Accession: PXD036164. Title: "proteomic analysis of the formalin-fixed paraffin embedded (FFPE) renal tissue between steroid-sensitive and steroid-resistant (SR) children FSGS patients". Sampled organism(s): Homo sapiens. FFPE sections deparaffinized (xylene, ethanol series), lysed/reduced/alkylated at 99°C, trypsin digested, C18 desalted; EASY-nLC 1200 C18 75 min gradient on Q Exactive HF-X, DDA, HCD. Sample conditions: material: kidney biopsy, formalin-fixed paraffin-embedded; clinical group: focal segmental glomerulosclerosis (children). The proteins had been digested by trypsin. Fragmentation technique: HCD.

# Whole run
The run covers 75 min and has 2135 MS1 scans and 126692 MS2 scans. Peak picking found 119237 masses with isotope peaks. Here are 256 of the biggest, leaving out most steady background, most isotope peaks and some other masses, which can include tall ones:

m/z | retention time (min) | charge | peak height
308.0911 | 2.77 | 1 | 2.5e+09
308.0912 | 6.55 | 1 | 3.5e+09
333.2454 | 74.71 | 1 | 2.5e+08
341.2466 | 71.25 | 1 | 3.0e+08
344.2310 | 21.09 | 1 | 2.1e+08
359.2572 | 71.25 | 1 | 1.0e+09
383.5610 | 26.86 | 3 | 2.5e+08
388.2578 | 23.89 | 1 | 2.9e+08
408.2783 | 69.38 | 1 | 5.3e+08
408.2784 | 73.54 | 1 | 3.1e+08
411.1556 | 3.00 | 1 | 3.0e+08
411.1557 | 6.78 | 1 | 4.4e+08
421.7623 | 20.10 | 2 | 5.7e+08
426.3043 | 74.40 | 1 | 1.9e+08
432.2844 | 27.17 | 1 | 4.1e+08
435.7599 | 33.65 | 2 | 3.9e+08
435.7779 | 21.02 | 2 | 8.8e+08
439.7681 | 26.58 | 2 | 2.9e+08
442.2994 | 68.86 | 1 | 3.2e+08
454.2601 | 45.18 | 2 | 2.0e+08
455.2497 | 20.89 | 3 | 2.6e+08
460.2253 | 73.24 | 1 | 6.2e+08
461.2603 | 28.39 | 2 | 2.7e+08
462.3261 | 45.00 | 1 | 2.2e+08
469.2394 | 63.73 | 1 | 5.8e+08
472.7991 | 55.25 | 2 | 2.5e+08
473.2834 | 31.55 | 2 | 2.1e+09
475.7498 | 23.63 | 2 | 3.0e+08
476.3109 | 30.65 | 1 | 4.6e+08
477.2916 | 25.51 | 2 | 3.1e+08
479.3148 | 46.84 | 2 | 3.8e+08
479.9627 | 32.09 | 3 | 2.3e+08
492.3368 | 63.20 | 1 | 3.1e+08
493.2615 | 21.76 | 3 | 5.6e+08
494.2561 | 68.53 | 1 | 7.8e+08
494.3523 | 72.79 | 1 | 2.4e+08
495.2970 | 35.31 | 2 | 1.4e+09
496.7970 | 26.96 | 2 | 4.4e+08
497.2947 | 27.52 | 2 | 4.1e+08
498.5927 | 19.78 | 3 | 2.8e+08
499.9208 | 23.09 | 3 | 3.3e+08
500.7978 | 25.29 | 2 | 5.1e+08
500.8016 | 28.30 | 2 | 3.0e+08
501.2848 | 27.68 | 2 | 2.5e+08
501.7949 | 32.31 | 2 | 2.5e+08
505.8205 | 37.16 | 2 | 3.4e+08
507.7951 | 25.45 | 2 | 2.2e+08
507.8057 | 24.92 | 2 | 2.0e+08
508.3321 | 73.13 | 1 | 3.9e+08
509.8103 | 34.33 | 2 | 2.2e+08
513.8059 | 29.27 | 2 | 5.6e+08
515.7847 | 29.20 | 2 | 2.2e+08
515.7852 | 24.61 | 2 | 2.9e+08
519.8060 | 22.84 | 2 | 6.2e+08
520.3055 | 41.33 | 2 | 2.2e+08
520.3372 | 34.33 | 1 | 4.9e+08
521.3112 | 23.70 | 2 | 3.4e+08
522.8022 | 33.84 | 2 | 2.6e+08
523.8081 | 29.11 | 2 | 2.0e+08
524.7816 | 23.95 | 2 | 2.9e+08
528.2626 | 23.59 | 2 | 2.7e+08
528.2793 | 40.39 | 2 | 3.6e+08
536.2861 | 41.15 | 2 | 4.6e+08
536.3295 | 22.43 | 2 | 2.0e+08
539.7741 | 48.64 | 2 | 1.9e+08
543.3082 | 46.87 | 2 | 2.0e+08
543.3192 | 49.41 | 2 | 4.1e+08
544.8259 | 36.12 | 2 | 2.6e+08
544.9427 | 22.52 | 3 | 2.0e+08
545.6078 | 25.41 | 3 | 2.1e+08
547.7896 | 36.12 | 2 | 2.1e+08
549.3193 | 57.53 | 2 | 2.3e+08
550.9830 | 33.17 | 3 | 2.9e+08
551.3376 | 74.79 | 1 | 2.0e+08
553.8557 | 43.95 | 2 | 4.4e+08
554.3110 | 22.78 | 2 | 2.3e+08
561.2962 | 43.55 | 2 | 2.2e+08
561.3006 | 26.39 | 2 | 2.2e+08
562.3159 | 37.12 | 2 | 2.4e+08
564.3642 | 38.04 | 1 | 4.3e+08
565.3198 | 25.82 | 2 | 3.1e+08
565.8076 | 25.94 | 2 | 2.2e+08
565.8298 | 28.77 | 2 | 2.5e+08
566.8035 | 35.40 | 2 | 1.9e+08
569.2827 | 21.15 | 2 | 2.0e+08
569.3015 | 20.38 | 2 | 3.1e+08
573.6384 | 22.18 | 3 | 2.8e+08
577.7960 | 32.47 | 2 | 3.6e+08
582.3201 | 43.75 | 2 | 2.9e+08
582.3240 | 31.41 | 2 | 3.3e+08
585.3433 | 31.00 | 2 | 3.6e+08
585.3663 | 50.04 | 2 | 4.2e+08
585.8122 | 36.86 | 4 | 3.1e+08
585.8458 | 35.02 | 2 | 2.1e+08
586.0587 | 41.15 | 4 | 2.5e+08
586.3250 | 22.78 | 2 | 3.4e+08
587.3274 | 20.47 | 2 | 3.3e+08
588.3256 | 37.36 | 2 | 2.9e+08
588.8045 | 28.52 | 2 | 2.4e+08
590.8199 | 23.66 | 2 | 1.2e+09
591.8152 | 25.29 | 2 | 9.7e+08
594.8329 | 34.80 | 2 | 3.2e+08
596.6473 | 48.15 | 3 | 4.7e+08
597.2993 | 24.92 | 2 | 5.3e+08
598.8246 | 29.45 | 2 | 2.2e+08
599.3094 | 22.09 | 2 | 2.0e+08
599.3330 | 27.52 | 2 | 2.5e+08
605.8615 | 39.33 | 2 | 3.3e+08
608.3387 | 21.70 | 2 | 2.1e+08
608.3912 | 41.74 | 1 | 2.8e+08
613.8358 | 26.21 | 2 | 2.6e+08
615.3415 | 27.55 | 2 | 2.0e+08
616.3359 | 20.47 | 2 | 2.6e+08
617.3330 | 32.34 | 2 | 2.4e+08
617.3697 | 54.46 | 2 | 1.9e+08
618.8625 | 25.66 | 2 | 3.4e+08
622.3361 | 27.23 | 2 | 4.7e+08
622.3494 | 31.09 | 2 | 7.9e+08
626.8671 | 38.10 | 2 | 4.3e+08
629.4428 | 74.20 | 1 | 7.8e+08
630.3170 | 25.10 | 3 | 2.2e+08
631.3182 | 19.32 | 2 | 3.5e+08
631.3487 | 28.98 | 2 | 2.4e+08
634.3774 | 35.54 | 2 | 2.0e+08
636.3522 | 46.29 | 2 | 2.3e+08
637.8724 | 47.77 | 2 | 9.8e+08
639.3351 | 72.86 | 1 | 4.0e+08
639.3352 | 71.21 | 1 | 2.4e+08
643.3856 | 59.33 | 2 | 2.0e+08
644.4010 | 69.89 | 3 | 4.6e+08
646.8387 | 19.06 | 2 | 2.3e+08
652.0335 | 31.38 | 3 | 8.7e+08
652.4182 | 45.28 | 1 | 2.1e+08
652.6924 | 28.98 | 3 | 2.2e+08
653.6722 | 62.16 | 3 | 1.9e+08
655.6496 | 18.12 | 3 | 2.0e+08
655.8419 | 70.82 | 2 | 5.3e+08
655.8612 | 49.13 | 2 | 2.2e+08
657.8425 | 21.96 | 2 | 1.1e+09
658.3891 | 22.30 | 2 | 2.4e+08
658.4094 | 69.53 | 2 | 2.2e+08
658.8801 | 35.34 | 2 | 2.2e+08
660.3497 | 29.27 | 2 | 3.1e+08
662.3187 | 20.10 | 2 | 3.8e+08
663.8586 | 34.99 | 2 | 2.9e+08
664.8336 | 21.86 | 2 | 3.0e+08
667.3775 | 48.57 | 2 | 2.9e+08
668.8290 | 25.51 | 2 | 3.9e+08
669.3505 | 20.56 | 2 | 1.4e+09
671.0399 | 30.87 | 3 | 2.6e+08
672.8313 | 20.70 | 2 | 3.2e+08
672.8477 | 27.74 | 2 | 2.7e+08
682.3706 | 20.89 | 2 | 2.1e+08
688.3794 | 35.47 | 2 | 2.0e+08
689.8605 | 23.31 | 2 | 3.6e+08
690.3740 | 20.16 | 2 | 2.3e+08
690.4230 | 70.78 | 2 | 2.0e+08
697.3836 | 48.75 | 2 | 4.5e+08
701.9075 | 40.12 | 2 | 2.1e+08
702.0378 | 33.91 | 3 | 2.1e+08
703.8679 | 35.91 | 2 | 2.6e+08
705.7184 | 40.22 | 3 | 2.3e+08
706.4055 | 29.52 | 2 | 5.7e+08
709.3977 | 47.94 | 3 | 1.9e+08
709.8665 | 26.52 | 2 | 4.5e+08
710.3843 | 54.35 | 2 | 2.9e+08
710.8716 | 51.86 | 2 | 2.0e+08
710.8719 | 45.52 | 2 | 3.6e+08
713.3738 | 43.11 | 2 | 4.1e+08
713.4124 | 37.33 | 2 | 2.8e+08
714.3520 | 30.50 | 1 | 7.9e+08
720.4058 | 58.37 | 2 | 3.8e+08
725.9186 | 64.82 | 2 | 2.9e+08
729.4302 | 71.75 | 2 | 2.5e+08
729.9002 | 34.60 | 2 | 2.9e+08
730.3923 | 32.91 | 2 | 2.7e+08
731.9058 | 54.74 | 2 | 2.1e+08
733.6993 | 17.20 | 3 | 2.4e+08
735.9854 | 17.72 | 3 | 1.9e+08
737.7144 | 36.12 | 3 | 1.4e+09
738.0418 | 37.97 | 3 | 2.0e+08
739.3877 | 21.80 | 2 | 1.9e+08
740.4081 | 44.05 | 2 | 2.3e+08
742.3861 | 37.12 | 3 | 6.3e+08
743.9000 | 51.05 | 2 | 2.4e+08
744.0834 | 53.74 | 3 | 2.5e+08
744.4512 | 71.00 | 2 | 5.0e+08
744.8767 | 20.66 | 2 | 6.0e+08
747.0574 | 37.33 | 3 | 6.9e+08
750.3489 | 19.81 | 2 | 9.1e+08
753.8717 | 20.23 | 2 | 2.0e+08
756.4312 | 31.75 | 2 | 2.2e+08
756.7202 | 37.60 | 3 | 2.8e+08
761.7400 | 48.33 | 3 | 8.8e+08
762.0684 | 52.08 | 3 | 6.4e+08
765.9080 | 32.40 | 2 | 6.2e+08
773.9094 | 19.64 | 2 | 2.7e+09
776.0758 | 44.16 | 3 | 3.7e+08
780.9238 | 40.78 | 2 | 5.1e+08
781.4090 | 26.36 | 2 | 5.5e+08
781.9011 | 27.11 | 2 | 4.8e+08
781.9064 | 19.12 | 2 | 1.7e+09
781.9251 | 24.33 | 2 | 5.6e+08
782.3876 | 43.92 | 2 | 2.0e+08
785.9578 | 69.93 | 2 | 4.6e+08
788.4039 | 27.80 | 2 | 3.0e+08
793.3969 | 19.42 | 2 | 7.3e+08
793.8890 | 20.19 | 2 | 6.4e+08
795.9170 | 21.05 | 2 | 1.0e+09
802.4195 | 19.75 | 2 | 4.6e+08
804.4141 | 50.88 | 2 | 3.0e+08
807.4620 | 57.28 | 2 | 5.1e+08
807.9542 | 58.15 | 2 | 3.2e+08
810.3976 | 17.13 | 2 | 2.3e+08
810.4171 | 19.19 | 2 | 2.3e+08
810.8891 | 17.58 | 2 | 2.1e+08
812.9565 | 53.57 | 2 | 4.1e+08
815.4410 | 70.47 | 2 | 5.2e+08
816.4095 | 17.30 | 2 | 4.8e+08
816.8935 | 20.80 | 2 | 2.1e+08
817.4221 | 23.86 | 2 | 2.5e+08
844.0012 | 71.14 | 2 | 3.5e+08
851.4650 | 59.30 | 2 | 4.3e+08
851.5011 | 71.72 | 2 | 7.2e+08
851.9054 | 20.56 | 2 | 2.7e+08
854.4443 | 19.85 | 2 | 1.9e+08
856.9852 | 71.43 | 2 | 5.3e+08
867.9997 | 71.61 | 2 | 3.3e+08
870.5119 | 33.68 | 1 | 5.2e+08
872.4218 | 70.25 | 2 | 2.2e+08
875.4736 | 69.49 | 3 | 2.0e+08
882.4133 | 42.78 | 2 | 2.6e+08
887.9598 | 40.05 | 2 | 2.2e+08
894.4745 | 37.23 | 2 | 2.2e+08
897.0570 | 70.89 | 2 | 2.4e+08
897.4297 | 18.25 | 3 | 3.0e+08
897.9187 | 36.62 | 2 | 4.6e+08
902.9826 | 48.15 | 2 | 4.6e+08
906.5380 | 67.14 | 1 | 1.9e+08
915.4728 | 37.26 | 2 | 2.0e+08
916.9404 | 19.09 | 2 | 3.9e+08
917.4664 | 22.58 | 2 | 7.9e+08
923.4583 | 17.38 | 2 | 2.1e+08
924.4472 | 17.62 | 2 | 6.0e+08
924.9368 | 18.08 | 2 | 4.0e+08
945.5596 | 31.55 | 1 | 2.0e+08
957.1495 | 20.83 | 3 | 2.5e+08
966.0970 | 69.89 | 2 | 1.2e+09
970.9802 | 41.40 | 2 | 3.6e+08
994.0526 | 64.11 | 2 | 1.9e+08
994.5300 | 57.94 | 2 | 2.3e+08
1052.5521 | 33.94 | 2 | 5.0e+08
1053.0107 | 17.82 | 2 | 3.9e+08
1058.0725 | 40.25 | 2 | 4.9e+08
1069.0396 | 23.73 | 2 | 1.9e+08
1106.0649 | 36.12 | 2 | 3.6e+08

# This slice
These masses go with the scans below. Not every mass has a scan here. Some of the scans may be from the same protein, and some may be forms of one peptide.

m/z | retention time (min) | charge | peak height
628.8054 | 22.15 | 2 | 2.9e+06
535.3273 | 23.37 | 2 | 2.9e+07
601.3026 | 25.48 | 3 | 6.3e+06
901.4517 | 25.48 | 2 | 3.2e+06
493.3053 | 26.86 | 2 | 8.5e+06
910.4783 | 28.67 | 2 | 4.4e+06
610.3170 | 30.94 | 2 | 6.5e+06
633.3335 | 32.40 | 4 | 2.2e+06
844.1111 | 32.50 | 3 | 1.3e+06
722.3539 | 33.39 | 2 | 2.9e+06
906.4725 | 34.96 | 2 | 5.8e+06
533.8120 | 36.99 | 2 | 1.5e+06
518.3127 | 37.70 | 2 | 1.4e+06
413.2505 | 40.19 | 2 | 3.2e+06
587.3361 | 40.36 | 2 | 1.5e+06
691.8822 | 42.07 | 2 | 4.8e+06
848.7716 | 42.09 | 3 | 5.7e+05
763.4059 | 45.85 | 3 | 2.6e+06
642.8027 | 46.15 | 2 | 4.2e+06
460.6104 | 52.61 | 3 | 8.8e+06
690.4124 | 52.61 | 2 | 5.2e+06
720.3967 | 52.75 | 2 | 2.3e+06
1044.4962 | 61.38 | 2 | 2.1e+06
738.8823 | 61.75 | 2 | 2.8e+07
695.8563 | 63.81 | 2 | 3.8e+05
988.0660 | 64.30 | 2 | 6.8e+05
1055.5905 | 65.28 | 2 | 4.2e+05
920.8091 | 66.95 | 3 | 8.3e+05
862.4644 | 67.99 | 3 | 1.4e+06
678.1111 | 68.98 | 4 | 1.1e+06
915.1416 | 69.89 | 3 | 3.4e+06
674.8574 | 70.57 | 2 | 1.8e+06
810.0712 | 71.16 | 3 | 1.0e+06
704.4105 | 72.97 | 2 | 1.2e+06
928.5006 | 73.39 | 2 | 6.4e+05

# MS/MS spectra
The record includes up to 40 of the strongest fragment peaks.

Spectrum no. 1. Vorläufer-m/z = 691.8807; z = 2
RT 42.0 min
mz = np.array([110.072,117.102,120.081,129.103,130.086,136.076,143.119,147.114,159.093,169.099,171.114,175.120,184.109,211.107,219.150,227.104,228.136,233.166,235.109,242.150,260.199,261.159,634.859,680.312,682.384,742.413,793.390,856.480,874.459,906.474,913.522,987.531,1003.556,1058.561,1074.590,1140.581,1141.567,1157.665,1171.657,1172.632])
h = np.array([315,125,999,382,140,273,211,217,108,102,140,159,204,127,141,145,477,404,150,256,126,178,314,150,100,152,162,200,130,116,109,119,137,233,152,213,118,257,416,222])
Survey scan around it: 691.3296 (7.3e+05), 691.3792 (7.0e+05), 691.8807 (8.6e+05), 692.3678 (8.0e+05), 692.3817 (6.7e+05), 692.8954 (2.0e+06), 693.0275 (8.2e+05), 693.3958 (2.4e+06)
Assignments: 175.120 [y1]; 856.480 [y7]; 1003.556 [y8]; 1074.590 [y9]; 1171.657 [y10]; 634.859 [y11^2]; 184.109 [a2]; 120.081 [imm. F]
Top candidate: NPPAFTELQLPR
Confidence in the match: firm, 99%
Alternatives: none in contention

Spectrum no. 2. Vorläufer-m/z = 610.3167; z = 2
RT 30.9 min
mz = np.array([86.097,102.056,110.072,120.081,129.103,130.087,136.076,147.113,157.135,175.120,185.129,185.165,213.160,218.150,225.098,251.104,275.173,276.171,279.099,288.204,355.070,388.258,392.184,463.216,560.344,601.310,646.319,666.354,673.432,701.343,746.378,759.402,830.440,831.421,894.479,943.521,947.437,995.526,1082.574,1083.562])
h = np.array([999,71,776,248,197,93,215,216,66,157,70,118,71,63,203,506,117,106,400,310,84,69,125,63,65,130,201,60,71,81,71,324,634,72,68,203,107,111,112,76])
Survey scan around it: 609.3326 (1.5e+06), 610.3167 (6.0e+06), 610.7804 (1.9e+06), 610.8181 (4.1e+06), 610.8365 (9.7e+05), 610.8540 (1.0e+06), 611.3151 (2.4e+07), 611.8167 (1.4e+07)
Assignments: 147.113 [y1]; 218.150 [y2]; 275.173 [y3]; 388.258 [y4]; 894.479 [y8]; 995.526 [y9]; 225.098 [b2]; 129.103 [y1-H2O]; 130.087 [y1-NH3]; 601.310 [parent-H2O^2]; 86.097 [imm. L/I]; 110.072 [imm. H]; 120.081 [imm. F]
Top candidate: HSTLDFMLGAK
Confidence in the match: firm, 99%
Alternatives: none in contention
Probable second peptide in the scan: DYIALNEDLR, 2+, precursor 611.32. Ions: 175.120 [y1]; 279.099 [b2]; 288.204 [y2]; 392.184 [b3]; 646.319 [y5]; 759.402 [y6]; 830.440 [y7]; 943.521 [y8]

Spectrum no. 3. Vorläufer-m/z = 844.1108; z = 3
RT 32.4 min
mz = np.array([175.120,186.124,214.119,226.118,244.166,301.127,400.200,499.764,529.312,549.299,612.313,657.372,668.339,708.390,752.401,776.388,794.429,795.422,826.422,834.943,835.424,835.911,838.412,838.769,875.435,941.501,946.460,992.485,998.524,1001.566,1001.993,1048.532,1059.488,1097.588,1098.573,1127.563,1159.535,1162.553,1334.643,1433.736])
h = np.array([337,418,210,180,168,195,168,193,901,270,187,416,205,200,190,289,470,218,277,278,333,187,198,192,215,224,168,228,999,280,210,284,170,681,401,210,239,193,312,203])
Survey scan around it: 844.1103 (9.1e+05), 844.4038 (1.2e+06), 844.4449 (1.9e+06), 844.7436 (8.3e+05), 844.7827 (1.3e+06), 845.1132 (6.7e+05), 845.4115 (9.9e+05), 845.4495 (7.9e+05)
Assignments: 175.120 [y1]; 529.312 [y5]; 657.372 [y6]; 794.429 [y7]; 941.501 [y8]; 998.524 [y9]; 499.764 [y9^2]; 1097.588 [y10]; 549.299 [y10^2]; 1048.532 [b8]; 1334.643 [b11]; 1433.736 [b12]; 795.422 [b14^2]; 992.485 [b17-H2O^2]; 226.118 [int. QP]
Top candidate: LYEK(+14.02)LEEETGQVVGFHQPGSIR
Confidence in the match: speculative, 15%
Alternatives: LYEKLE(+14.02)EETGQVVGFHQPGSIR [speculative, 5%]; LYEKLEE(+14.02)ETGQVVGFHQPGSIR [speculative, 5%]; LYEKLEEE(+14.02)TGQVVGFHQPGSIR [speculative, 5%]
The doubt is over which residue is modified.

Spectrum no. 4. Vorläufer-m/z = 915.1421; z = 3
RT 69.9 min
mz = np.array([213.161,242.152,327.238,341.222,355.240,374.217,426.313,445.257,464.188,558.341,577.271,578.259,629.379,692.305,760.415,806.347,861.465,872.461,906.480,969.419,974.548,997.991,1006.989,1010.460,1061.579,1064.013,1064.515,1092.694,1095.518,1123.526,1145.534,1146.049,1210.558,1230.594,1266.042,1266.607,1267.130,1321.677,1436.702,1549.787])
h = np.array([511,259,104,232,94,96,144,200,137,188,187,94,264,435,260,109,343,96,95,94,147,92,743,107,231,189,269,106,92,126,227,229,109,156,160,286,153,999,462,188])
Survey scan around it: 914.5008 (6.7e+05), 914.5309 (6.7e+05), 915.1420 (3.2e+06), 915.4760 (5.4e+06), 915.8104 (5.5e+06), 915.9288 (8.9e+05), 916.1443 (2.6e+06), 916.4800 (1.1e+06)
Assignments: 374.217 [y4]; 445.257 [y5]; 558.341 [y6]; 629.379 [y7]; 760.415 [y8]; 861.465 [y9]; 974.548 [y10]; 1061.579 [y11]; 1321.677 [y13]; 1436.702 [y14]; 1549.787 [y15]; 872.461 [y17^2]; 1006.989 [y20^2]; 1064.013 [y21^2]; 1145.534 [y22^2]; 1230.594 [y24^2]; 213.161 [b2]; 341.222 [b4]; 997.991 [y20-H2O^2]; 242.152 [int. LAG]; 464.188 [int. PGDGH]; 577.271 [int. PGDGHI]; 1064.515 [y21^2+i]
Top candidate: VLAGLYNPGDGHIDPYSLTMALAAGAR
Confidence in the match: firm, 99%
Alternatives: none in contention

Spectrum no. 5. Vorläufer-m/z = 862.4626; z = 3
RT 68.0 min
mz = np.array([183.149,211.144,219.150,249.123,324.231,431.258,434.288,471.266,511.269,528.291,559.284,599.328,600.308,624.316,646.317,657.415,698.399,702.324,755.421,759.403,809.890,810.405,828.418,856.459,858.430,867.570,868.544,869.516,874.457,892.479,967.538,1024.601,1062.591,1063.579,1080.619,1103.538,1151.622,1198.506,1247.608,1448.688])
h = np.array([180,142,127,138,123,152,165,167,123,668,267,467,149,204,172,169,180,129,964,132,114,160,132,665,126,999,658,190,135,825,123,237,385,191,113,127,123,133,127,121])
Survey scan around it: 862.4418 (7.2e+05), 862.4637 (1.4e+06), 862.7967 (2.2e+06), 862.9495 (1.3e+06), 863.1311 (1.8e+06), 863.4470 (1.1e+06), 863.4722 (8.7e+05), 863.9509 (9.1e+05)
Assignments: 471.266 [y4]; 528.291 [y5]; 599.328 [y6]; 698.399 [y7]; 755.421 [y8]; 1024.601 [y11]; 1448.688 [b13]; 809.890 [b15^2]; 511.269 [y5-NH3]; 858.430 [b8-H2O]; 856.459 [parent-H2O^3]
Top candidate: GGYDVEIK(+14.02)NITDELGVLGVAGPQAR
Confidence in the match: speculative, 15%
Alternatives: GGYDVE(+14.02)IKNITDELGVLGVAGPQAR [speculative, 5%]; GGYDVEIKNITDE(+14.02)LGVLGVAGPQAR [speculative, 5%]
The doubt is over which residue is modified.

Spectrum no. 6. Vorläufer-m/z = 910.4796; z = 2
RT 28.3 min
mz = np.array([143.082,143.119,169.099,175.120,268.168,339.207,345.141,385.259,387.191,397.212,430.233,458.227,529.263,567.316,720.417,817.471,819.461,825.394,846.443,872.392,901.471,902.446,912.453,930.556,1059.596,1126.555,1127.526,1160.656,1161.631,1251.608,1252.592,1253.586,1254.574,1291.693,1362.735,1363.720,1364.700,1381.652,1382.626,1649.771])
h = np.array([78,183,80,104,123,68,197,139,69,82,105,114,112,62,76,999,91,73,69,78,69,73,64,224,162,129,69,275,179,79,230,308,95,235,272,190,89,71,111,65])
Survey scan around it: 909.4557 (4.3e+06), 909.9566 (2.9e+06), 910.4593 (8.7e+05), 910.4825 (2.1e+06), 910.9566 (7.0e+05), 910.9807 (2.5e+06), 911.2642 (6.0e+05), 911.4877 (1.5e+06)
Assignments: 175.120 [y1]; 385.259 [y3]; 720.417 [y6]; 817.471 [y7]; 930.556 [y8]; 1059.596 [y9]; 1160.656 [y10]; 1291.693 [y11]; 1362.735 [y12]; 143.082 [b2]; 345.141 [b4]; 458.227 [b5]; 529.263 [b6]; 872.392 [b9-H2O]; 430.233 [a5]; 901.471 [parent-H2O^2]; 387.191 [int. ASDI]
Top candidate: AASDIAMTELPPTHPIR
Confidence in the match: firm, 99%
Alternatives: none in contention

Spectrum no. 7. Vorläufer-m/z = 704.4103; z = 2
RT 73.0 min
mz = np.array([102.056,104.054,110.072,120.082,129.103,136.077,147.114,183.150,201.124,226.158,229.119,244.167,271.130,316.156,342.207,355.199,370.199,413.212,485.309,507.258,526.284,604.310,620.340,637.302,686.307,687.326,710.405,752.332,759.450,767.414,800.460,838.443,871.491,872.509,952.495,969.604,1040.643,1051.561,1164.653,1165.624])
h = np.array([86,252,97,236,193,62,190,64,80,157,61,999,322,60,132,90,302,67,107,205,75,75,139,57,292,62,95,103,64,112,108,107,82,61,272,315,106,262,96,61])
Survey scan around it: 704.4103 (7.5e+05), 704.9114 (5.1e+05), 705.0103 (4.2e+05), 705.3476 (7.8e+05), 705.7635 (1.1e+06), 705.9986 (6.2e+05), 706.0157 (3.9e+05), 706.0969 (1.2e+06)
Assignments: 147.114 [y1]; 244.167 [y2]; 370.199 [b3]; 507.258 [b4]; 620.340 [b5]; 767.414 [b6]; 838.443 [b7]; 952.495 [b8]; 1051.561 [b9]; 526.284 [b9^2]; 1164.653 [b10]; 129.103 [y1-H2O]; 226.158 [y2-H2O]; 342.207 [a3]; 201.124 [int. LD-CO]; 229.119 [int. LD]; 110.072 [imm. H]; 120.082 [imm. F]
Top candidate: (+27.99)-LLDHLFANVIPK
Confidence in the match: good, 85%
Alternatives: none in contention

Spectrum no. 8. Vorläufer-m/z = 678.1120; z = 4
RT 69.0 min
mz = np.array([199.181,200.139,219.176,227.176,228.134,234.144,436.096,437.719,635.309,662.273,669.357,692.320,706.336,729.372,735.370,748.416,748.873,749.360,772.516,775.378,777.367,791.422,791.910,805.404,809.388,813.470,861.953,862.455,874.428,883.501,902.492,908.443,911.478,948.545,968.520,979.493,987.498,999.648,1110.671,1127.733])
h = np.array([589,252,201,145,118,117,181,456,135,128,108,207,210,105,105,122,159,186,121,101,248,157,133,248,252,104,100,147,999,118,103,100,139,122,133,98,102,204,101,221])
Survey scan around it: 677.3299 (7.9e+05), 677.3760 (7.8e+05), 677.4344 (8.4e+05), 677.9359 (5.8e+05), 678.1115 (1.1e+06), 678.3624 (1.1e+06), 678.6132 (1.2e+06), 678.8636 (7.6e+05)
Assignments: 234.144 [y2]; 635.309 [y6]; 706.336 [y7]; 777.367 [y8]; 874.428 [y9]; 437.719 [y9^2]; 987.498 [y10]; 911.478 [y17^2]; 227.176 [b2]; 662.273 [b5]; 805.404 [b13^2]; 861.953 [b14^2]; 902.492 [y17-H2O^2]; 199.181 [a2]; 436.096 [int. C(+57.02)C(+57.02)D]; 862.455 [b14^2+i]
Top candidate: LIC(+57.02)C(+57.02)DILDVLDK(+14.02)HLIPAANTGESK
Confidence in the match: speculative, 25%
Alternatives: LIC(+57.02)C(+57.02)DILD(+14.02)VLDKHLIPAANTGESK [speculative, 5%]; LIC(+57.02)C(+57.02)DILDVLD(+14.02)KHLIPAANTGESK [speculative, 5%]
The doubt is over which residue is modified.

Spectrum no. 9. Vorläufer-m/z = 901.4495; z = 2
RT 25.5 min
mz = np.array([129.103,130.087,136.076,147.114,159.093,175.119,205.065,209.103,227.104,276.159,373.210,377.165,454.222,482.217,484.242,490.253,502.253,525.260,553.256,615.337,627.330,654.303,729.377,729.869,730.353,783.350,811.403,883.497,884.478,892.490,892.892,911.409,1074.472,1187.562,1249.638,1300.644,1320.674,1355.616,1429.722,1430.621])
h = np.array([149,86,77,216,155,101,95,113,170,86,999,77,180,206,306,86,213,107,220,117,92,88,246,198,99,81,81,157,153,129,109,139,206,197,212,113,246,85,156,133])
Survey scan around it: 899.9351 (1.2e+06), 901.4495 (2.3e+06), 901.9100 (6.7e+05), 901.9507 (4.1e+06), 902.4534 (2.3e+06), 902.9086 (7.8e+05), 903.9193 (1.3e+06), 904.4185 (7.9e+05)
Assignments: 147.114 [y1]; 276.159 [y2]; 373.210 [y3]; 502.253 [y4]; 615.337 [y5]; 1249.638 [y10]; 1320.674 [y11]; 729.377 [y12^2]; 482.217 [b4]; 553.256 [b5]; 654.303 [b6]; 783.350 [b7]; 911.409 [b8]; 1074.472 [b9]; 1187.562 [b10]; 1300.644 [b11]; 129.103 [y1-H2O]; 130.087 [y1-NH3]; 484.242 [y4-H2O]; 454.222 [a4]; 525.260 [a5]; 209.103 [int. HA]; 227.104 [int. EP]; 136.076 [imm. Y]; 159.093 [imm. W]
Top candidate: TGWHATEQYLIEPEK
Confidence in the match: firm, 99%
Alternatives: none in contention

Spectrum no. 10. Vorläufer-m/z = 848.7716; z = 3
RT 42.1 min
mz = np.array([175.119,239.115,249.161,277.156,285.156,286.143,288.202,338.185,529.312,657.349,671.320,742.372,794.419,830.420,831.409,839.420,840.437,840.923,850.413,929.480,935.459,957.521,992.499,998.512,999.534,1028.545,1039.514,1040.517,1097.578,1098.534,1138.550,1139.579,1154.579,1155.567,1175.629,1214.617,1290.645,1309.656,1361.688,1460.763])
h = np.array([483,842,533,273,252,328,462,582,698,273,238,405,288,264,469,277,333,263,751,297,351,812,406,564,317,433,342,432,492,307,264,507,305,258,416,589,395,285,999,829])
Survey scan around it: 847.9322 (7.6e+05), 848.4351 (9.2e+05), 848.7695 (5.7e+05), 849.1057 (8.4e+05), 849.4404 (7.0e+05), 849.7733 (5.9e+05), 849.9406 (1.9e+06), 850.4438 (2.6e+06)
Assignments: 175.119 [y1]; 288.202 [y2]; 529.312 [y5]; 794.419 [y7]; 998.512 [y9]; 1097.578 [y10]; 935.459 [y17^2]; 277.156 [b2]; 338.185 [b5^2]; 657.349 [b5-H2O]; 249.161 [a2]; 285.156 [int. GQV]
Top candidate: LYEK(+27.99)LEEETGQVVGFHQPGSIR
Confidence in the match: speculative, 30%
Alternatives: (+27.99)-LYEKLEEETGQVVGFHQPGSIR [speculative, 10%]
The doubt is over which residue is modified.

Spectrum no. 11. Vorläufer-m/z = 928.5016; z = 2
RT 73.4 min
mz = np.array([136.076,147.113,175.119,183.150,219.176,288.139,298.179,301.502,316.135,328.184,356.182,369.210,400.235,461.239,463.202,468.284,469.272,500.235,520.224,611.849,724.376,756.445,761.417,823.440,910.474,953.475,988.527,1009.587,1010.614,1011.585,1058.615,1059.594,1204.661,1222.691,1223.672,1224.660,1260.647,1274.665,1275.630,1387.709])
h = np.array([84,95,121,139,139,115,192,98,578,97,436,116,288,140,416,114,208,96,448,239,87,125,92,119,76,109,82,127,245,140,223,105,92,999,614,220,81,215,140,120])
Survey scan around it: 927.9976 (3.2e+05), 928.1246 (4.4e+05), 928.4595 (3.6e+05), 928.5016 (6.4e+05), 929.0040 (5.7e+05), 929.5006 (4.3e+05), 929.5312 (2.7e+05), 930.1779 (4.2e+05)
Assignments: 147.113 [y1]; 761.417 [y6]; 1274.665 [y13]; 1387.709 [y14]; 356.182 [b3]; 469.272 [b4]; 328.184 [a3]
Top candidate: (+27.99)-DVLILGGGDGGILC(+57.02)EIVK
Confidence in the match: speculative, 35%
Alternatives: none in contention

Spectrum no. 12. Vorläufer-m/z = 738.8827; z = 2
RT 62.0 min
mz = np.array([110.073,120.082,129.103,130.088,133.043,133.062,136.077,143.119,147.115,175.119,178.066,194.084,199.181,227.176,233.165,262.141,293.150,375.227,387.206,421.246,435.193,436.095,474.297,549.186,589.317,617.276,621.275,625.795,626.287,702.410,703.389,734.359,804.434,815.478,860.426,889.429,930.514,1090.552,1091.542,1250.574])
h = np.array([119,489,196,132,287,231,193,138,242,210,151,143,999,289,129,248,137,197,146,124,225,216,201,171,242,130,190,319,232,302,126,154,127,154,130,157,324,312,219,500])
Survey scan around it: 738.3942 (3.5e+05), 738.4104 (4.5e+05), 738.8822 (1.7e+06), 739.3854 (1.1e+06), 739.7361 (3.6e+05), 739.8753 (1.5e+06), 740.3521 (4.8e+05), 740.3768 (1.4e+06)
Assignments: 147.115 [y1]; 262.141 [y2]; 375.227 [y3]; 474.297 [y4]; 589.317 [y5]; 702.410 [y6]; 815.478 [y7]; 930.514 [y8]; 1090.552 [y9]; 1250.574 [y10]; 625.795 [y10^2]; 227.176 [b2]; 387.206 [b3]; 129.103 [y1-H2O]; 130.088 [y1-NH3]; 617.276 [y10-NH3^2]; 199.181 [a2]; 436.095 [int. C(+57.02)C(+57.02)D]; 549.186 [int. IC(+57.02)C(+57.02)D]; 133.043 [imm. C(cam)]
Top candidate: LIC(+57.02)C(+57.02)DILDVLDK
Confidence in the match: firm, 99%
Alternatives: none in contention

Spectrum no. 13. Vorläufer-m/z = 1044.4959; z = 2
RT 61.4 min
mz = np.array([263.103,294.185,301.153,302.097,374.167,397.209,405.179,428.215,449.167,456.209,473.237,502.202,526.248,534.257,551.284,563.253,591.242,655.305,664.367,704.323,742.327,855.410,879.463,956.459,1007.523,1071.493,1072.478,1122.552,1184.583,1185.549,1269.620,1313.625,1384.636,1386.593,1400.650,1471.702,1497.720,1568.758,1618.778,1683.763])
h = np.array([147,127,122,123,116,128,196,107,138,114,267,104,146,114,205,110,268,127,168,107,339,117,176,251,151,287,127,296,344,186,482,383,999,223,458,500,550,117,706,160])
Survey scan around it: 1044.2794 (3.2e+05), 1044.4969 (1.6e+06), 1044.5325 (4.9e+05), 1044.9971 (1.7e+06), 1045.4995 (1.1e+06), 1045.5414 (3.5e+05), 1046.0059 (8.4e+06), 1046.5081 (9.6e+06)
Assignments: 397.209 [y3]; 526.248 [y4]; 655.305 [y5]; 742.327 [y6]; 855.410 [y7]; 956.459 [y8]; 1071.493 [y9]; 1184.583 [y10]; 1313.625 [y11]; 1384.636 [y12]; 1497.720 [y13]; 1568.758 [y14]; 1683.763 [y15]; 405.179 [b4]; 591.242 [b6]; 704.323 [b7]; 502.202 [b5-H2O]; 263.103 [int. FD]; 302.097 [int. DDA]; 449.167 [int. AFDD]
Top candidate: AAFDDAIAELDTLSEESYK
Confidence in the match: firm, 99%
Alternatives: none in contention

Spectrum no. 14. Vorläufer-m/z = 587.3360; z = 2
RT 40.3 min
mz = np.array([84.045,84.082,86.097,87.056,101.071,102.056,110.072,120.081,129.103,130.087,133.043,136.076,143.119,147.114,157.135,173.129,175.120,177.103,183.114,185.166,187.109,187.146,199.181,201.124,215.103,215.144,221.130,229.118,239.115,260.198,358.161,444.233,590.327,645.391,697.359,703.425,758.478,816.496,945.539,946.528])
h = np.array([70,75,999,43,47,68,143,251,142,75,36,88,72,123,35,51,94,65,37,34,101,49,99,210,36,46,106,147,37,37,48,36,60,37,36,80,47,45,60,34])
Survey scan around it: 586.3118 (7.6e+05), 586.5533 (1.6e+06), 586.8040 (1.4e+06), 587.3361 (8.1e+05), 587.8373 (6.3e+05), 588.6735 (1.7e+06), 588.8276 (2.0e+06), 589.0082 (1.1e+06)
Assignments: 147.114 [y1]; 260.198 [y2]; 590.327 [y5]; 703.425 [y6]; 816.496 [y7]; 945.539 [y8]; 229.118 [b2]; 358.161 [b3]; 129.103 [y1-H2O]; 130.087 [y1-NH3]; 201.124 [a2]; 84.045 [imm. E-H2O]; 84.082 [imm. K-NH3]; 86.097 [imm. L/I]; 102.056 [imm. E]; 133.043 [imm. C(cam)]
Top candidate: VEEIIC(+57.02)GLIK
Confidence in the match: firm, 99%
Alternatives: none in contention

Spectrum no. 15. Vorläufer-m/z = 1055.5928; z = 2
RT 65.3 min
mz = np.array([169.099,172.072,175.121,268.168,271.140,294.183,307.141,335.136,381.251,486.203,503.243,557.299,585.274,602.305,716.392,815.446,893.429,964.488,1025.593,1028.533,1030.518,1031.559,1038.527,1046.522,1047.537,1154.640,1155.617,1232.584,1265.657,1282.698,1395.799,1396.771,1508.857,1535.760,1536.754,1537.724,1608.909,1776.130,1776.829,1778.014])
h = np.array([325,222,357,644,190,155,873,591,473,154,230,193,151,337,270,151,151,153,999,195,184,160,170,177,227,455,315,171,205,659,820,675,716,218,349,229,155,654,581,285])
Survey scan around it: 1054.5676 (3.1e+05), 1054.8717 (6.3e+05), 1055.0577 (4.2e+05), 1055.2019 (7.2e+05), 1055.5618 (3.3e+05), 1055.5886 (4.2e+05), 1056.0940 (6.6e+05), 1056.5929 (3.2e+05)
Assignments: 175.121 [y1]; 716.392 [y6]; 815.446 [y7]; 1025.593 [y9]; 1154.640 [y10]; 1282.698 [y11]; 1395.799 [y12]; 1508.857 [y13]; 172.072 [b1]; 335.136 [b2]; 602.305 [b5]; 1608.909 [b14]; 1265.657 [y11-NH3]; 486.203 [b4-NH3]; 585.274 [b5-NH3]; 307.141 [a2]; 169.099 [int. PA]; 381.251 [int. PAVI]
Top candidate: (+57.02)-NYPAVIIQEPLVLTEPTR
Confidence in the match: tentative, 55%
Alternatives: none in contention

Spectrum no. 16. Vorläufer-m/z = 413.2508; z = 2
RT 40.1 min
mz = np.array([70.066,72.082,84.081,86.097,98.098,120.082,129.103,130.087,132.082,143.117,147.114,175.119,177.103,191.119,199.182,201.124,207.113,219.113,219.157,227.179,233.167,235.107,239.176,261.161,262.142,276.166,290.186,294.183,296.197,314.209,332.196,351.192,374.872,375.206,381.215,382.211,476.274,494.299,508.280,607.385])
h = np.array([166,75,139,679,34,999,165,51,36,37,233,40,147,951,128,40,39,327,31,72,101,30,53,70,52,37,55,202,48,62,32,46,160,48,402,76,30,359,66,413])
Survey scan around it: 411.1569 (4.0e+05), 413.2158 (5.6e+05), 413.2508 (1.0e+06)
Assignments: 147.114 [y1]; 294.183 [y2]; 381.215 [y3]; 494.299 [y4]; 607.385 [y5]; 219.113 [b2]; 332.196 [b3]; 129.103 [y1-H2O]; 130.087 [y1-NH3]; 191.119 [a2]; 199.182 [int. II-CO]; 201.124 [int. IS]; 207.113 [int. SF-CO]; 227.179 [int. II]; 233.167 [int. FI-CO]; 235.107 [int. SF]; 261.161 [int. FI]; 296.197 [int. IIS-H2O]; 314.209 [int. IIS]; 84.081 [imm. K-NH3]; 86.097 [imm. L/I]; 120.082 [imm. F]
Top candidate: AFIISFK
Confidence in the match: firm, 99%
Alternatives: none in contention

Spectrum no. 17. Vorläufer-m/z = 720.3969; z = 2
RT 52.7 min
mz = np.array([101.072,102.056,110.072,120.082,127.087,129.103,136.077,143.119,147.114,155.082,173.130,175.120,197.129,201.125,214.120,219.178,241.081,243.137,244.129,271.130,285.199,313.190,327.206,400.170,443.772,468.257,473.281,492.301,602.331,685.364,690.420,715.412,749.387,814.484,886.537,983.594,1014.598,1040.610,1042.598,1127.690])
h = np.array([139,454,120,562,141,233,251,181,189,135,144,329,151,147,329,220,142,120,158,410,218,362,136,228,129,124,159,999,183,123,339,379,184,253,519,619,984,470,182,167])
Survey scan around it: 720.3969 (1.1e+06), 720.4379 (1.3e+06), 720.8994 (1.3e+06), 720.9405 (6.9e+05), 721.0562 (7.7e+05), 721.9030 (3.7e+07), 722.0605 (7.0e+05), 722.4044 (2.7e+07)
Assignments: 175.120 [y1]; 690.420 [y6]; 886.537 [y8]; 443.772 [y8^2]; 983.594 [y9]; 492.301 [y9^2]; 1040.610 [y10]; 271.130 [b2]; 400.170 [b3]; 243.137 [a2]; 102.056 [imm. E]
Top candidate: (+27.99)-LEEGPPVTTVLTR
Confidence in the match: good, 85%
Alternatives: none in contention

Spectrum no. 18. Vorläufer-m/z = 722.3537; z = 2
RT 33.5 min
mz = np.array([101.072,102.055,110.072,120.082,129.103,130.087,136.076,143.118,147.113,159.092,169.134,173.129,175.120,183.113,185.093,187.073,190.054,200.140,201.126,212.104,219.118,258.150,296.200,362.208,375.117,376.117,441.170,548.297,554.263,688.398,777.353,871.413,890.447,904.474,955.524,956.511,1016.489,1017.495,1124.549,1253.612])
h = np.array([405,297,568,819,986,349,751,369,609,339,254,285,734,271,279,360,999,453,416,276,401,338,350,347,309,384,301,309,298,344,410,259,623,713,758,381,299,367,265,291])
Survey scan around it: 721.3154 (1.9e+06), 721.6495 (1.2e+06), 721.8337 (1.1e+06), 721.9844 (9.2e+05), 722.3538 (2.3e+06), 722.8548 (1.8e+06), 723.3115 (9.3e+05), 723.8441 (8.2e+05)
Assignments: 147.113 [y1]; 362.208 [y3]; 548.297 [y4]; 777.353 [y6]; 890.447 [y7]; 441.170 [b4]; 554.263 [b5]; 129.103 [y1-H2O]; 130.087 [y1-NH3]; 258.150 [y2-NH3]; 185.093 [a2]; 101.072 [imm. Q]; 159.092 [imm. W]
Top candidate: DPNNLLNDWSQK
Confidence in the match: good, 90%
Alternatives: none in contention

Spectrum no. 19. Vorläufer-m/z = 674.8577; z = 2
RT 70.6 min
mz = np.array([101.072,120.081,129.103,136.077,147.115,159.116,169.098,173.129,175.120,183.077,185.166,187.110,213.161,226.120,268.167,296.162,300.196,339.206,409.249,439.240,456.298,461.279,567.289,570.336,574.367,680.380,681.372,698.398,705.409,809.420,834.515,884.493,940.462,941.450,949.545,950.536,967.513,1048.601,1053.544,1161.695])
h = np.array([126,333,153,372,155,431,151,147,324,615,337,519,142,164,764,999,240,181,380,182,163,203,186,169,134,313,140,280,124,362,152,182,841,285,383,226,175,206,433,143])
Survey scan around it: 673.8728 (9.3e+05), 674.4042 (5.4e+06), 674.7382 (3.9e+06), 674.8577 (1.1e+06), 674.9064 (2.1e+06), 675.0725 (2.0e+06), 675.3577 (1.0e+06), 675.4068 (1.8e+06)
Assignments: 175.120 [y1]; 567.289 [y4]; 680.380 [y5]; 809.420 [y6]; 940.462 [y7]; 1053.544 [y8]; 183.077 [b2]; 296.162 [b3]; 409.249 [b4]; 268.167 [a3]; 101.072 [imm. Q]; 136.077 [imm. Y]
Top candidate: (+27.99)-GPILMELQTYR
Confidence in the match: good, 90%
Alternatives: none in contention

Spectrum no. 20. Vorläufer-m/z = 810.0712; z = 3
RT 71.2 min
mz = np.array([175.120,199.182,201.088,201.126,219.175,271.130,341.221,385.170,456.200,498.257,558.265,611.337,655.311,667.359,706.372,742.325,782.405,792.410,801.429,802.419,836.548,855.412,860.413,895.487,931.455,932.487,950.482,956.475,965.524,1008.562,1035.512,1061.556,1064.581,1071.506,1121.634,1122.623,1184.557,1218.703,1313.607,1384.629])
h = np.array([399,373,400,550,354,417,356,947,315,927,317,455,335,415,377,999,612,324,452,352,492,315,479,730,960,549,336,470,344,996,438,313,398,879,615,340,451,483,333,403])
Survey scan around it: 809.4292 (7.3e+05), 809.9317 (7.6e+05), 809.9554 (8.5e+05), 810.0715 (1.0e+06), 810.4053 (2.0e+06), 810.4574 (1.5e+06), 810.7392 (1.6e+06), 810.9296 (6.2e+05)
Assignments: 742.325 [y6]; 855.412 [y7]; 956.475 [y8]; 1184.557 [y10]; 1313.607 [y11]; 1384.629 [y12]; 341.221 [b3]; 860.413 [b8]; 931.455 [b9]
Top candidate: LAK(+27.99)AAFDDAIAELDTLSEESYK
Confidence in the match: speculative, 25%
Alternatives: (+27.99)-LAKAAFDDAIAELDTLSEESYK [speculative, 15%]
The doubt is over which residue is modified.

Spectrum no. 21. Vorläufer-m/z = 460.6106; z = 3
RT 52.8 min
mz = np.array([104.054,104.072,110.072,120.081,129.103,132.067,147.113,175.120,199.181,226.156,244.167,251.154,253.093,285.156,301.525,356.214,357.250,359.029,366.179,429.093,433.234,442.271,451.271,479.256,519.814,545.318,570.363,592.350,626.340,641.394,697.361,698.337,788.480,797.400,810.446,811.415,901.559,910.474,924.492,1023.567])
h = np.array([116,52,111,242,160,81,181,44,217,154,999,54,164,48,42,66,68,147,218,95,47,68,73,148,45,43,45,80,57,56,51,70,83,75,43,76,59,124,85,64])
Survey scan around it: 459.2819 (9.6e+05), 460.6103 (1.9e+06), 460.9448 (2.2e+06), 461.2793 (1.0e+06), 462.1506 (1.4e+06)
Against scan 7, this peptide measures about 28.00 Da lighter. Shared peaks include that scan's y1 and y2. Moved by the same mass: that scan's b4 to 479.256, b5 to 592.350, b7 to 810.446, b8 to 924.492, b9 to 1023.567.
Assignments: 147.113 [y1]; 244.167 [y2]; 357.250 [y3]; 570.363 [y5]; 641.394 [y6]; 788.480 [y7]; 901.559 [y8]; 451.271 [y8^2]; 519.814 [y9^2]; 479.256 [b4]; 592.350 [b5]; 810.446 [b7]; 924.492 [b8]; 1023.567 [b9]; 129.103 [y1-H2O]; 226.156 [y2-H2O]; 199.181 [a2]; 253.093 [int. DH]; 285.156 [int. ANV]; 366.179 [int. LDH]; 110.072 [imm. H]; 120.081 [imm. F]
Top candidate: LLDHLFANVIPK
Confidence in the match: firm, 99%
Alternatives: none in contention

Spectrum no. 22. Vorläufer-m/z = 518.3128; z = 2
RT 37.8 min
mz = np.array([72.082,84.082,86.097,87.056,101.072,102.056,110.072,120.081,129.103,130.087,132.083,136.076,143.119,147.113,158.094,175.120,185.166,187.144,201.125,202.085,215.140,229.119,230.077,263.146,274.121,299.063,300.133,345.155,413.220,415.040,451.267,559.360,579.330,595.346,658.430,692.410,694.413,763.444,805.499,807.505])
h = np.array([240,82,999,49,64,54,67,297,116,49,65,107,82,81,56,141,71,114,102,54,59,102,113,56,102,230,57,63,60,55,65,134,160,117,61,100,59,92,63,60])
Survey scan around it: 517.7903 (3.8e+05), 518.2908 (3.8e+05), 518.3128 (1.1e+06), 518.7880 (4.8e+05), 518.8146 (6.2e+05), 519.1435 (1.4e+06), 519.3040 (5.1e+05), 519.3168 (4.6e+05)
Assignments: 147.113 [y1]; 595.346 [y5]; 694.413 [y6]; 807.505 [y7]; 229.119 [b2]; 129.103 [y1-H2O]; 130.087 [y1-NH3]; 201.125 [a2]; 72.082 [imm. V]; 84.082 [imm. K-NH3]; 86.097 [imm. L/I]; 136.076 [imm. Y]
Top candidate: LDLVYTALK
Confidence in the match: firm, 99%
Alternatives: none in contention

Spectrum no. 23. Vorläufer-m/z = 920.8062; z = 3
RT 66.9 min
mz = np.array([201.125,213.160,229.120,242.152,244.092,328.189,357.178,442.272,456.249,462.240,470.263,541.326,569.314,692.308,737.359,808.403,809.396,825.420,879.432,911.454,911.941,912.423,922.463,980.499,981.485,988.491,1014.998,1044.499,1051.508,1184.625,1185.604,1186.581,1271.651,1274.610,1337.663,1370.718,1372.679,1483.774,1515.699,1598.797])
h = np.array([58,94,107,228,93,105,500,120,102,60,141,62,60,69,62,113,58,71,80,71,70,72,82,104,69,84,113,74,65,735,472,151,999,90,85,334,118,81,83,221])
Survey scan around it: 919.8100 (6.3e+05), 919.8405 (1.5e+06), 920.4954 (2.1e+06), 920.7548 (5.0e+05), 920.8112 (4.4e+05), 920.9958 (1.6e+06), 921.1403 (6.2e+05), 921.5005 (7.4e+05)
Assignments: nothing assigned
Top candidate: no reliable match

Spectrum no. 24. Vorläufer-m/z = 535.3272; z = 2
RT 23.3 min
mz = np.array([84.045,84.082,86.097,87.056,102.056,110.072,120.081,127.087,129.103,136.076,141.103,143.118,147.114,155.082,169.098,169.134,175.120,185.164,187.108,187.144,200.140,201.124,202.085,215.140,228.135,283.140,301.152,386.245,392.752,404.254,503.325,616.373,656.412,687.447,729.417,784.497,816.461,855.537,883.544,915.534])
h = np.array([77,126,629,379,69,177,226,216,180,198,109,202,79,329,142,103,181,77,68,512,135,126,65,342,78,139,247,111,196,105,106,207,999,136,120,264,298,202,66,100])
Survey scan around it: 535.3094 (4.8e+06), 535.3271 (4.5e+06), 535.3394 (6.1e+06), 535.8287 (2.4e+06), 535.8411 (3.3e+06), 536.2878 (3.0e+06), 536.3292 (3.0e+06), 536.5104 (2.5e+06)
Assignments: 175.120 [y1]; 656.412 [y6]; 883.544 [y8]; 187.108 [b2]; 301.152 [b3]; 169.098 [b2-H2O]; 283.140 [b3-H2O]; 86.097 [imm. L/I]; 87.056 [imm. N]
Top candidate: VSNIPVTAIR
Confidence in the match: good, 90%
Alternatives: none in contention

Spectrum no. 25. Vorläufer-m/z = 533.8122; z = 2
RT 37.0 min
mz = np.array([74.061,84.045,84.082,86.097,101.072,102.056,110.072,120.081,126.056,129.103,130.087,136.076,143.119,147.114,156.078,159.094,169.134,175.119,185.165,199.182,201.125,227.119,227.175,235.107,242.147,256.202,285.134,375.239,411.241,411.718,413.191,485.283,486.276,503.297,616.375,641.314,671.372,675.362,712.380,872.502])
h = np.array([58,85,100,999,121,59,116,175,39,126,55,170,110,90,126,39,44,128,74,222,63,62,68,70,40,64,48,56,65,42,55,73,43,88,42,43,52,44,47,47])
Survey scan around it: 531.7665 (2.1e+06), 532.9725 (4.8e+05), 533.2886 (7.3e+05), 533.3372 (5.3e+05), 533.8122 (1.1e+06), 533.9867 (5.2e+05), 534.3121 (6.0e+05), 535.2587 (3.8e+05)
Assignments: 156.078 [y1]; 411.241 [y4]; 712.380 [y7]; 227.175 [b2]; 486.276 [b4]; 199.182 [a2]; 84.045 [imm. Q-NH3]; 86.097 [imm. L/I]; 101.072 [imm. Q]; 110.072 [imm. H]
Top candidate: LIQMAVALAH
Confidence in the match: fair, 75%
Alternatives: none in contention

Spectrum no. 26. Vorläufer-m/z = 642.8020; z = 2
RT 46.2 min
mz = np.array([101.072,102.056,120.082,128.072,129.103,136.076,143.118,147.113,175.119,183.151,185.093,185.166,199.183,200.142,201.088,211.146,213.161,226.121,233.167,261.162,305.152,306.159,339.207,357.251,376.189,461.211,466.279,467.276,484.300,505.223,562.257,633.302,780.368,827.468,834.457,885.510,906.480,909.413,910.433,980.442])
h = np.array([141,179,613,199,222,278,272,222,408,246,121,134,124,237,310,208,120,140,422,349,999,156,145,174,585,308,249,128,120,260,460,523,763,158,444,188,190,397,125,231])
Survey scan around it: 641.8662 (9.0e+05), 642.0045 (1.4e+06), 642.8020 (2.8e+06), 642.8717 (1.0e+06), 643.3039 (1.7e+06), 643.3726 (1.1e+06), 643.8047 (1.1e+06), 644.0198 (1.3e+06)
Assignments: 175.119 [y1]; 461.211 [y4]; 562.257 [y5]; 633.302 [y6]; 780.368 [y7]; 909.413 [y8]; 980.442 [y9]; 305.152 [b2]; 376.189 [b3]; 505.223 [b4]; 201.088 [int. AE]; 102.056 [imm. E]; 120.082 [imm. F]; 136.076 [imm. Y]
Top candidate: (+27.99)-YLAEFATGNDR
Confidence in the match: good, 90%
Alternatives: none in contention

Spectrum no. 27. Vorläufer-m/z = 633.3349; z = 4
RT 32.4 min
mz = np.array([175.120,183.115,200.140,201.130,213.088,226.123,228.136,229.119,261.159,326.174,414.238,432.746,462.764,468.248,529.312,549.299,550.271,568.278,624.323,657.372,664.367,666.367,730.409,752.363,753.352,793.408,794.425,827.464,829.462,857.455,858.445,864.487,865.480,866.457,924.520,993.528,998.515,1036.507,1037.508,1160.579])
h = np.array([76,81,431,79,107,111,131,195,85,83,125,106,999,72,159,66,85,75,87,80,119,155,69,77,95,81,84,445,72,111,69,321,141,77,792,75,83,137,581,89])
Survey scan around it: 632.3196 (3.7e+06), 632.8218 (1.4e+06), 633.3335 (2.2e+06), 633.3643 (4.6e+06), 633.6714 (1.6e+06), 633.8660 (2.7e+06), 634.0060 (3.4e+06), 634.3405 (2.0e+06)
Assignments: 175.120 [y1]; 529.312 [y5]; 657.372 [y6]; 794.425 [y7]; 998.515 [y9]; 549.299 [y10^2]
Top candidate: LYEK(+14.02)LEEETGQVVGFHQPGSIR
Confidence in the match: speculative, 15%
Alternatives: LYE(+14.02)KLEEETGQVVGFHQPGSIR [speculative, 5%]; LYEKLE(+14.02)EETGQVVGFHQPGSIR [speculative, 5%]; LYEKLEE(+14.02)ETGQVVGFHQPGSIR [speculative, 5%]
The doubt is over which residue is modified.

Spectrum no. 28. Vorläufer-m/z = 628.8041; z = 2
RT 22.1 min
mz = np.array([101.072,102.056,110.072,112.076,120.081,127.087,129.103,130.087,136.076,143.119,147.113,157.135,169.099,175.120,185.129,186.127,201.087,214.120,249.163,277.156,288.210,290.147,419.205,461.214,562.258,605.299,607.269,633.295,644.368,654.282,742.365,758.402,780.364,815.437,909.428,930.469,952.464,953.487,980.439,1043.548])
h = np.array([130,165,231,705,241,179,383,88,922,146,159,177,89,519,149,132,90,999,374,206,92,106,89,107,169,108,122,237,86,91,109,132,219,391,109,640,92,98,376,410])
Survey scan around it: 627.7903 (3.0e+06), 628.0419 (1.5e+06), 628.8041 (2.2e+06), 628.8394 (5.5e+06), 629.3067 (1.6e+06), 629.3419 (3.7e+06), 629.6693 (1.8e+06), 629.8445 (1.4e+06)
Compared with scan 26, the neutral mass is about 28.00 Da lighter. Recurring here: that scan's y1, y4, y5, y6, y7 and y9. Shifted by that mass: that scan's b2 to 277.156.
Assignments: 175.120 [y1]; 290.147 [y2]; 461.214 [y4]; 562.258 [y5]; 633.295 [y6]; 780.364 [y7]; 980.439 [y9]; 277.156 [b2]; 249.163 [a2]; 102.056 [imm. E]; 120.081 [imm. F]; 136.076 [imm. Y]
Top candidate: YLAEFATGNDR
Confidence in the match: firm, 99%
Alternatives: none in contention

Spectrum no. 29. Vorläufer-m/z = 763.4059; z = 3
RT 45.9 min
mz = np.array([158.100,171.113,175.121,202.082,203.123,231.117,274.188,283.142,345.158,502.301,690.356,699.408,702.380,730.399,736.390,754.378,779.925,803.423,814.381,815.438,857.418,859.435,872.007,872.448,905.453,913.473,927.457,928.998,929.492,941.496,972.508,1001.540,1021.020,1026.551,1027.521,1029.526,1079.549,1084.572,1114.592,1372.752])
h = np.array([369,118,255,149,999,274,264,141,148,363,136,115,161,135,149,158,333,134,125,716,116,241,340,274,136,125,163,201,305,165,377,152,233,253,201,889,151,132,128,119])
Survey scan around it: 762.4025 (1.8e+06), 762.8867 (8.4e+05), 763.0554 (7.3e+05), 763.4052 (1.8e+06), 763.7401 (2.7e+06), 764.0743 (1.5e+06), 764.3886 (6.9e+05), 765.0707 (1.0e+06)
Assignments: 175.121 [y1]; 274.188 [y2]; 502.301 [y4]; 730.399 [y6]; 1372.752 [y11]; 736.390 [y12^2]; 779.925 [y13^2]; 815.438 [y14^2]; 928.998 [y16^2]; 972.508 [y17^2]; 1029.526 [y18^2]; 231.117 [b2]; 345.158 [b3]; 1021.020 [y18-NH3^2]; 203.123 [a2]; 202.082 [int. NS]; 929.492 [y16^2+i]
Top candidate: MVNSNLASVEELK(+14.02)EIDVEVR
Confidence in the match: tentative, 40%
Alternatives: MVNSNLASVEELKE(+14.02)IDVEVR [speculative, 15%]; MVNSNLASVEE(+14.02)LKEIDVEVR [speculative, 15%]; MVNSNLASVE(+14.02)ELKEIDVEVR [speculative, 15%]
The doubt is over which residue is modified.

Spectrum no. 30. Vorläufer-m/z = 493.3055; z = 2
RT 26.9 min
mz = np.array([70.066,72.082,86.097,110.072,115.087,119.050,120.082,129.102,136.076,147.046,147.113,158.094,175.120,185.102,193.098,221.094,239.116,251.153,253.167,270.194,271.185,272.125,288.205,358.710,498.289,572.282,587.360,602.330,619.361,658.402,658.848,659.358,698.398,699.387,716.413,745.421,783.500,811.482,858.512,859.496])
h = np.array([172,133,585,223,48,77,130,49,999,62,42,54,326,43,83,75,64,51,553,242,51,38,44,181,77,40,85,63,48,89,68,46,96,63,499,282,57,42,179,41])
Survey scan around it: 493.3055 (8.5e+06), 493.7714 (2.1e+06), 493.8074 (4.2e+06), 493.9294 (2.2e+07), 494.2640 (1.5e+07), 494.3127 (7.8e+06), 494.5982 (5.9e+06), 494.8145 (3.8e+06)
Assignments: 175.120 [y1]; 288.205 [y2]; 716.413 [y5]; 358.710 [y5^2]; 270.194 [b2]; 698.398 [b5]; 811.482 [b6]; 158.094 [y1-NH3]; 699.387 [y5-NH3]; 253.167 [b2-NH3]; 86.097 [imm. L/I]
Top candidate: LRELWLR
Confidence in the match: tentative, 40%
Alternatives: none in contention

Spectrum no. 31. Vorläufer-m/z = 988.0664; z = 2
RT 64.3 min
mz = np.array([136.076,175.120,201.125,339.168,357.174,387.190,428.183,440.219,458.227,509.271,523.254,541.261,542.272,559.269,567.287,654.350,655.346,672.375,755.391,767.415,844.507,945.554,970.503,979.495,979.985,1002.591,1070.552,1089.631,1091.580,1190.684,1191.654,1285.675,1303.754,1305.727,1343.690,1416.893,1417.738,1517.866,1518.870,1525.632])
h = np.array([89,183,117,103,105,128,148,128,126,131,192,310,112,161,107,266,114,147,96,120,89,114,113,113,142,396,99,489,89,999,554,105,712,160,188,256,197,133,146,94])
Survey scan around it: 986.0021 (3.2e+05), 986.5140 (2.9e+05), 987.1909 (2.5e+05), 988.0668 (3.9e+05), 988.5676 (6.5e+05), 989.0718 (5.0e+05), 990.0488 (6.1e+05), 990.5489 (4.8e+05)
Assignments: 175.120 [y1]; 945.554 [y9]; 1002.591 [y10]; 1089.631 [y11]; 1190.684 [y12]; 1303.754 [y13]; 1517.866 [y15]; 201.125 [b2]; 387.190 [b4]; 458.227 [b5]; 559.269 [b6]; 440.219 [b5-H2O]; 541.261 [b6-H2O]; 654.350 [b7-H2O]; 767.415 [b8-H2O]; 1285.675 [b14-H2O]; 1518.870 [y15+i]
Top candidate: LSADATLLTSGTTATVALLR
Confidence in the match: firm, 99%
Alternatives: none in contention

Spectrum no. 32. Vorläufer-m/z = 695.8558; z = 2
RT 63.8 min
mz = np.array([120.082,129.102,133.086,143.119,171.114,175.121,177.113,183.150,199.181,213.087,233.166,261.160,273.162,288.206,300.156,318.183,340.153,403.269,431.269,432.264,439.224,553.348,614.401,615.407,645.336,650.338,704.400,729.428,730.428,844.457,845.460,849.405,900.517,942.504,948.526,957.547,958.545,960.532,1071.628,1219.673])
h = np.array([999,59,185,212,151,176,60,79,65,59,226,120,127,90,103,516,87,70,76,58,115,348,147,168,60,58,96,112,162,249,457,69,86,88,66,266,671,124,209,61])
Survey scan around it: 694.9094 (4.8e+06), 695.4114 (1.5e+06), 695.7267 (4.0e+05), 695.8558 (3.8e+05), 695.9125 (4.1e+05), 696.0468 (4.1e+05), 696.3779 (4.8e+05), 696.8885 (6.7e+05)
Assignments: 261.160 [y2]; 431.269 [y4]; 849.405 [y8]; 300.156 [b3]; 129.102 [y1-H2O]
Top candidate: AIDLEEMASGLNK
Confidence in the match: tentative, 55%
Alternatives: none in contention

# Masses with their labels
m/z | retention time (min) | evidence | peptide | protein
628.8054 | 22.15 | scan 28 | YLAEFATGNDR | YWHAE
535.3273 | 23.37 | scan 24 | VSNIPVTAIR | DMGDH
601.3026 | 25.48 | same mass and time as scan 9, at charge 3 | TGWHATEQYLIEPEK | DMGDH
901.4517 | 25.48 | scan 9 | TGWHATEQYLIEPEK | DMGDH
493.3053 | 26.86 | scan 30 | LRELWLR (only a guess) | -
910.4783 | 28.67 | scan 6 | AASDIAMTELPPTHPIR | YWHAE
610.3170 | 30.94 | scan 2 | HSTLDFMLGAK | SMS
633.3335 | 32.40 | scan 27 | LYEK(+14.02)LEEETGQVVGFHQPGSIR (only a guess) | DMGDH, if the peptide is right
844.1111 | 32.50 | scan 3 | LYEK(+14.02)LEEETGQVVGFHQPGSIR (only a guess) | DMGDH, if the peptide is right
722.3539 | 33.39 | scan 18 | DPNNLLNDWSQK | PSMD12
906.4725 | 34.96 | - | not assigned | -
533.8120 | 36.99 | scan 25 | LIQMAVALAH (uncertain) | PDE12, if the peptide is right
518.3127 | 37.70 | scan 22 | LDLVYTALK | RIPOR1
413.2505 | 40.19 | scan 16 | AFIISFK | PPCS
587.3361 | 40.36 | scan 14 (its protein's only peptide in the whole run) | VEEIIC(+57.02)GLIK | NT5C3A (rests on one peptide)
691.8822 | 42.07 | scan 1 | NPPAFTELQLPR | PDE12
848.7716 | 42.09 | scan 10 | LYEK(+27.99)LEEETGQVVGFHQPGSIR (only a guess) | DMGDH, if the peptide is right
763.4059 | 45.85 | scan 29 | MVNSNLASVEELK(+14.02)EIDVEVR (site uncertain) | PDHA1
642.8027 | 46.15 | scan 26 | (+27.99)-YLAEFATGNDR | YWHAE
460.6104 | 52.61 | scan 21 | LLDHLFANVIPK | DMGDH
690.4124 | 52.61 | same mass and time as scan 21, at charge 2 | LLDHLFANVIPK | DMGDH
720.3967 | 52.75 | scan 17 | (+27.99)-LEEGPPVTTVLTR | PDHA1 (or a close relative)
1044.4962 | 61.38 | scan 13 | AAFDDAIAELDTLSEESYK | YWHAE
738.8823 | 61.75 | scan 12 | LIC(+57.02)C(+57.02)DILDVLDK | YWHAE
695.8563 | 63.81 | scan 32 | AIDLEEMASGLNK (uncertain) | SRP54, if the peptide is right
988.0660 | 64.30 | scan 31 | LSADATLLTSGTTATVALLR | PPM1K
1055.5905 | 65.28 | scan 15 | (+57.02)-NYPAVIIQEPLVLTEPTR (uncertain) | DMGDH, if the peptide is right
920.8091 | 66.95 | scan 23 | not assigned | -
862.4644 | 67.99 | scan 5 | GGYDVEIK(+14.02)NITDELGVLGVAGPQAR (only a guess) | DMGDH, if the peptide is right
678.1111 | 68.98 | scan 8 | LIC(+57.02)C(+57.02)DILDVLDK(+14.02)HLIPAANTGESK (only a guess) | YWHAE, if the peptide is right
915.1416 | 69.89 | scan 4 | VLAGLYNPGDGHIDPYSLTMALAAGAR | DMGDH
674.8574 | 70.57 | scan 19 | (+27.99)-GPILMELQTYR | PDHA1 (or a close relative)
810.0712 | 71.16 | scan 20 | LAK(+27.99)AAFDDAIAELDTLSEESYK (only a guess) | YWHAE, if the peptide is right
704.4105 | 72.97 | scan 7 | (+27.99)-LLDHLFANVIPK | DMGDH
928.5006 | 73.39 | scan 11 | (+27.99)-DVLILGGGDGGILC(+57.02)EIVK (only a guess) | SMS, if the peptide is right

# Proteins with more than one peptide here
- Scans 4, 7, 9, 21 and 24: 4 peptides of Dimethylglycine dehydrogenase, mitochondrial (DMGDH, Q9UI17). These scans cover residues 154-168, 181-207, 550-561 and 664-673 of its 866 residues. Scans 3, 5, 10, 15 and 27 may belong here too.
- Scans 6, 12, 13, 26 and 28: 4 peptides of 14-3-3 protein epsilon (YWHAE, P62258). These scans cover residues 95-106, 131-141, 154-170 and 197-215 of its 255 residues. Scans 8 and 20 may belong here too.
- Scans 17, 19 and 29: 3 peptides of Pyruvate dehydrogenase E1 component subunit alpha, somatic form, mitochondrial (PDHA1, P08559). These scans cover residues 46-58, 278-288 and 324-343 of its 390 residues. 2 of the peptides could also come from a close relative.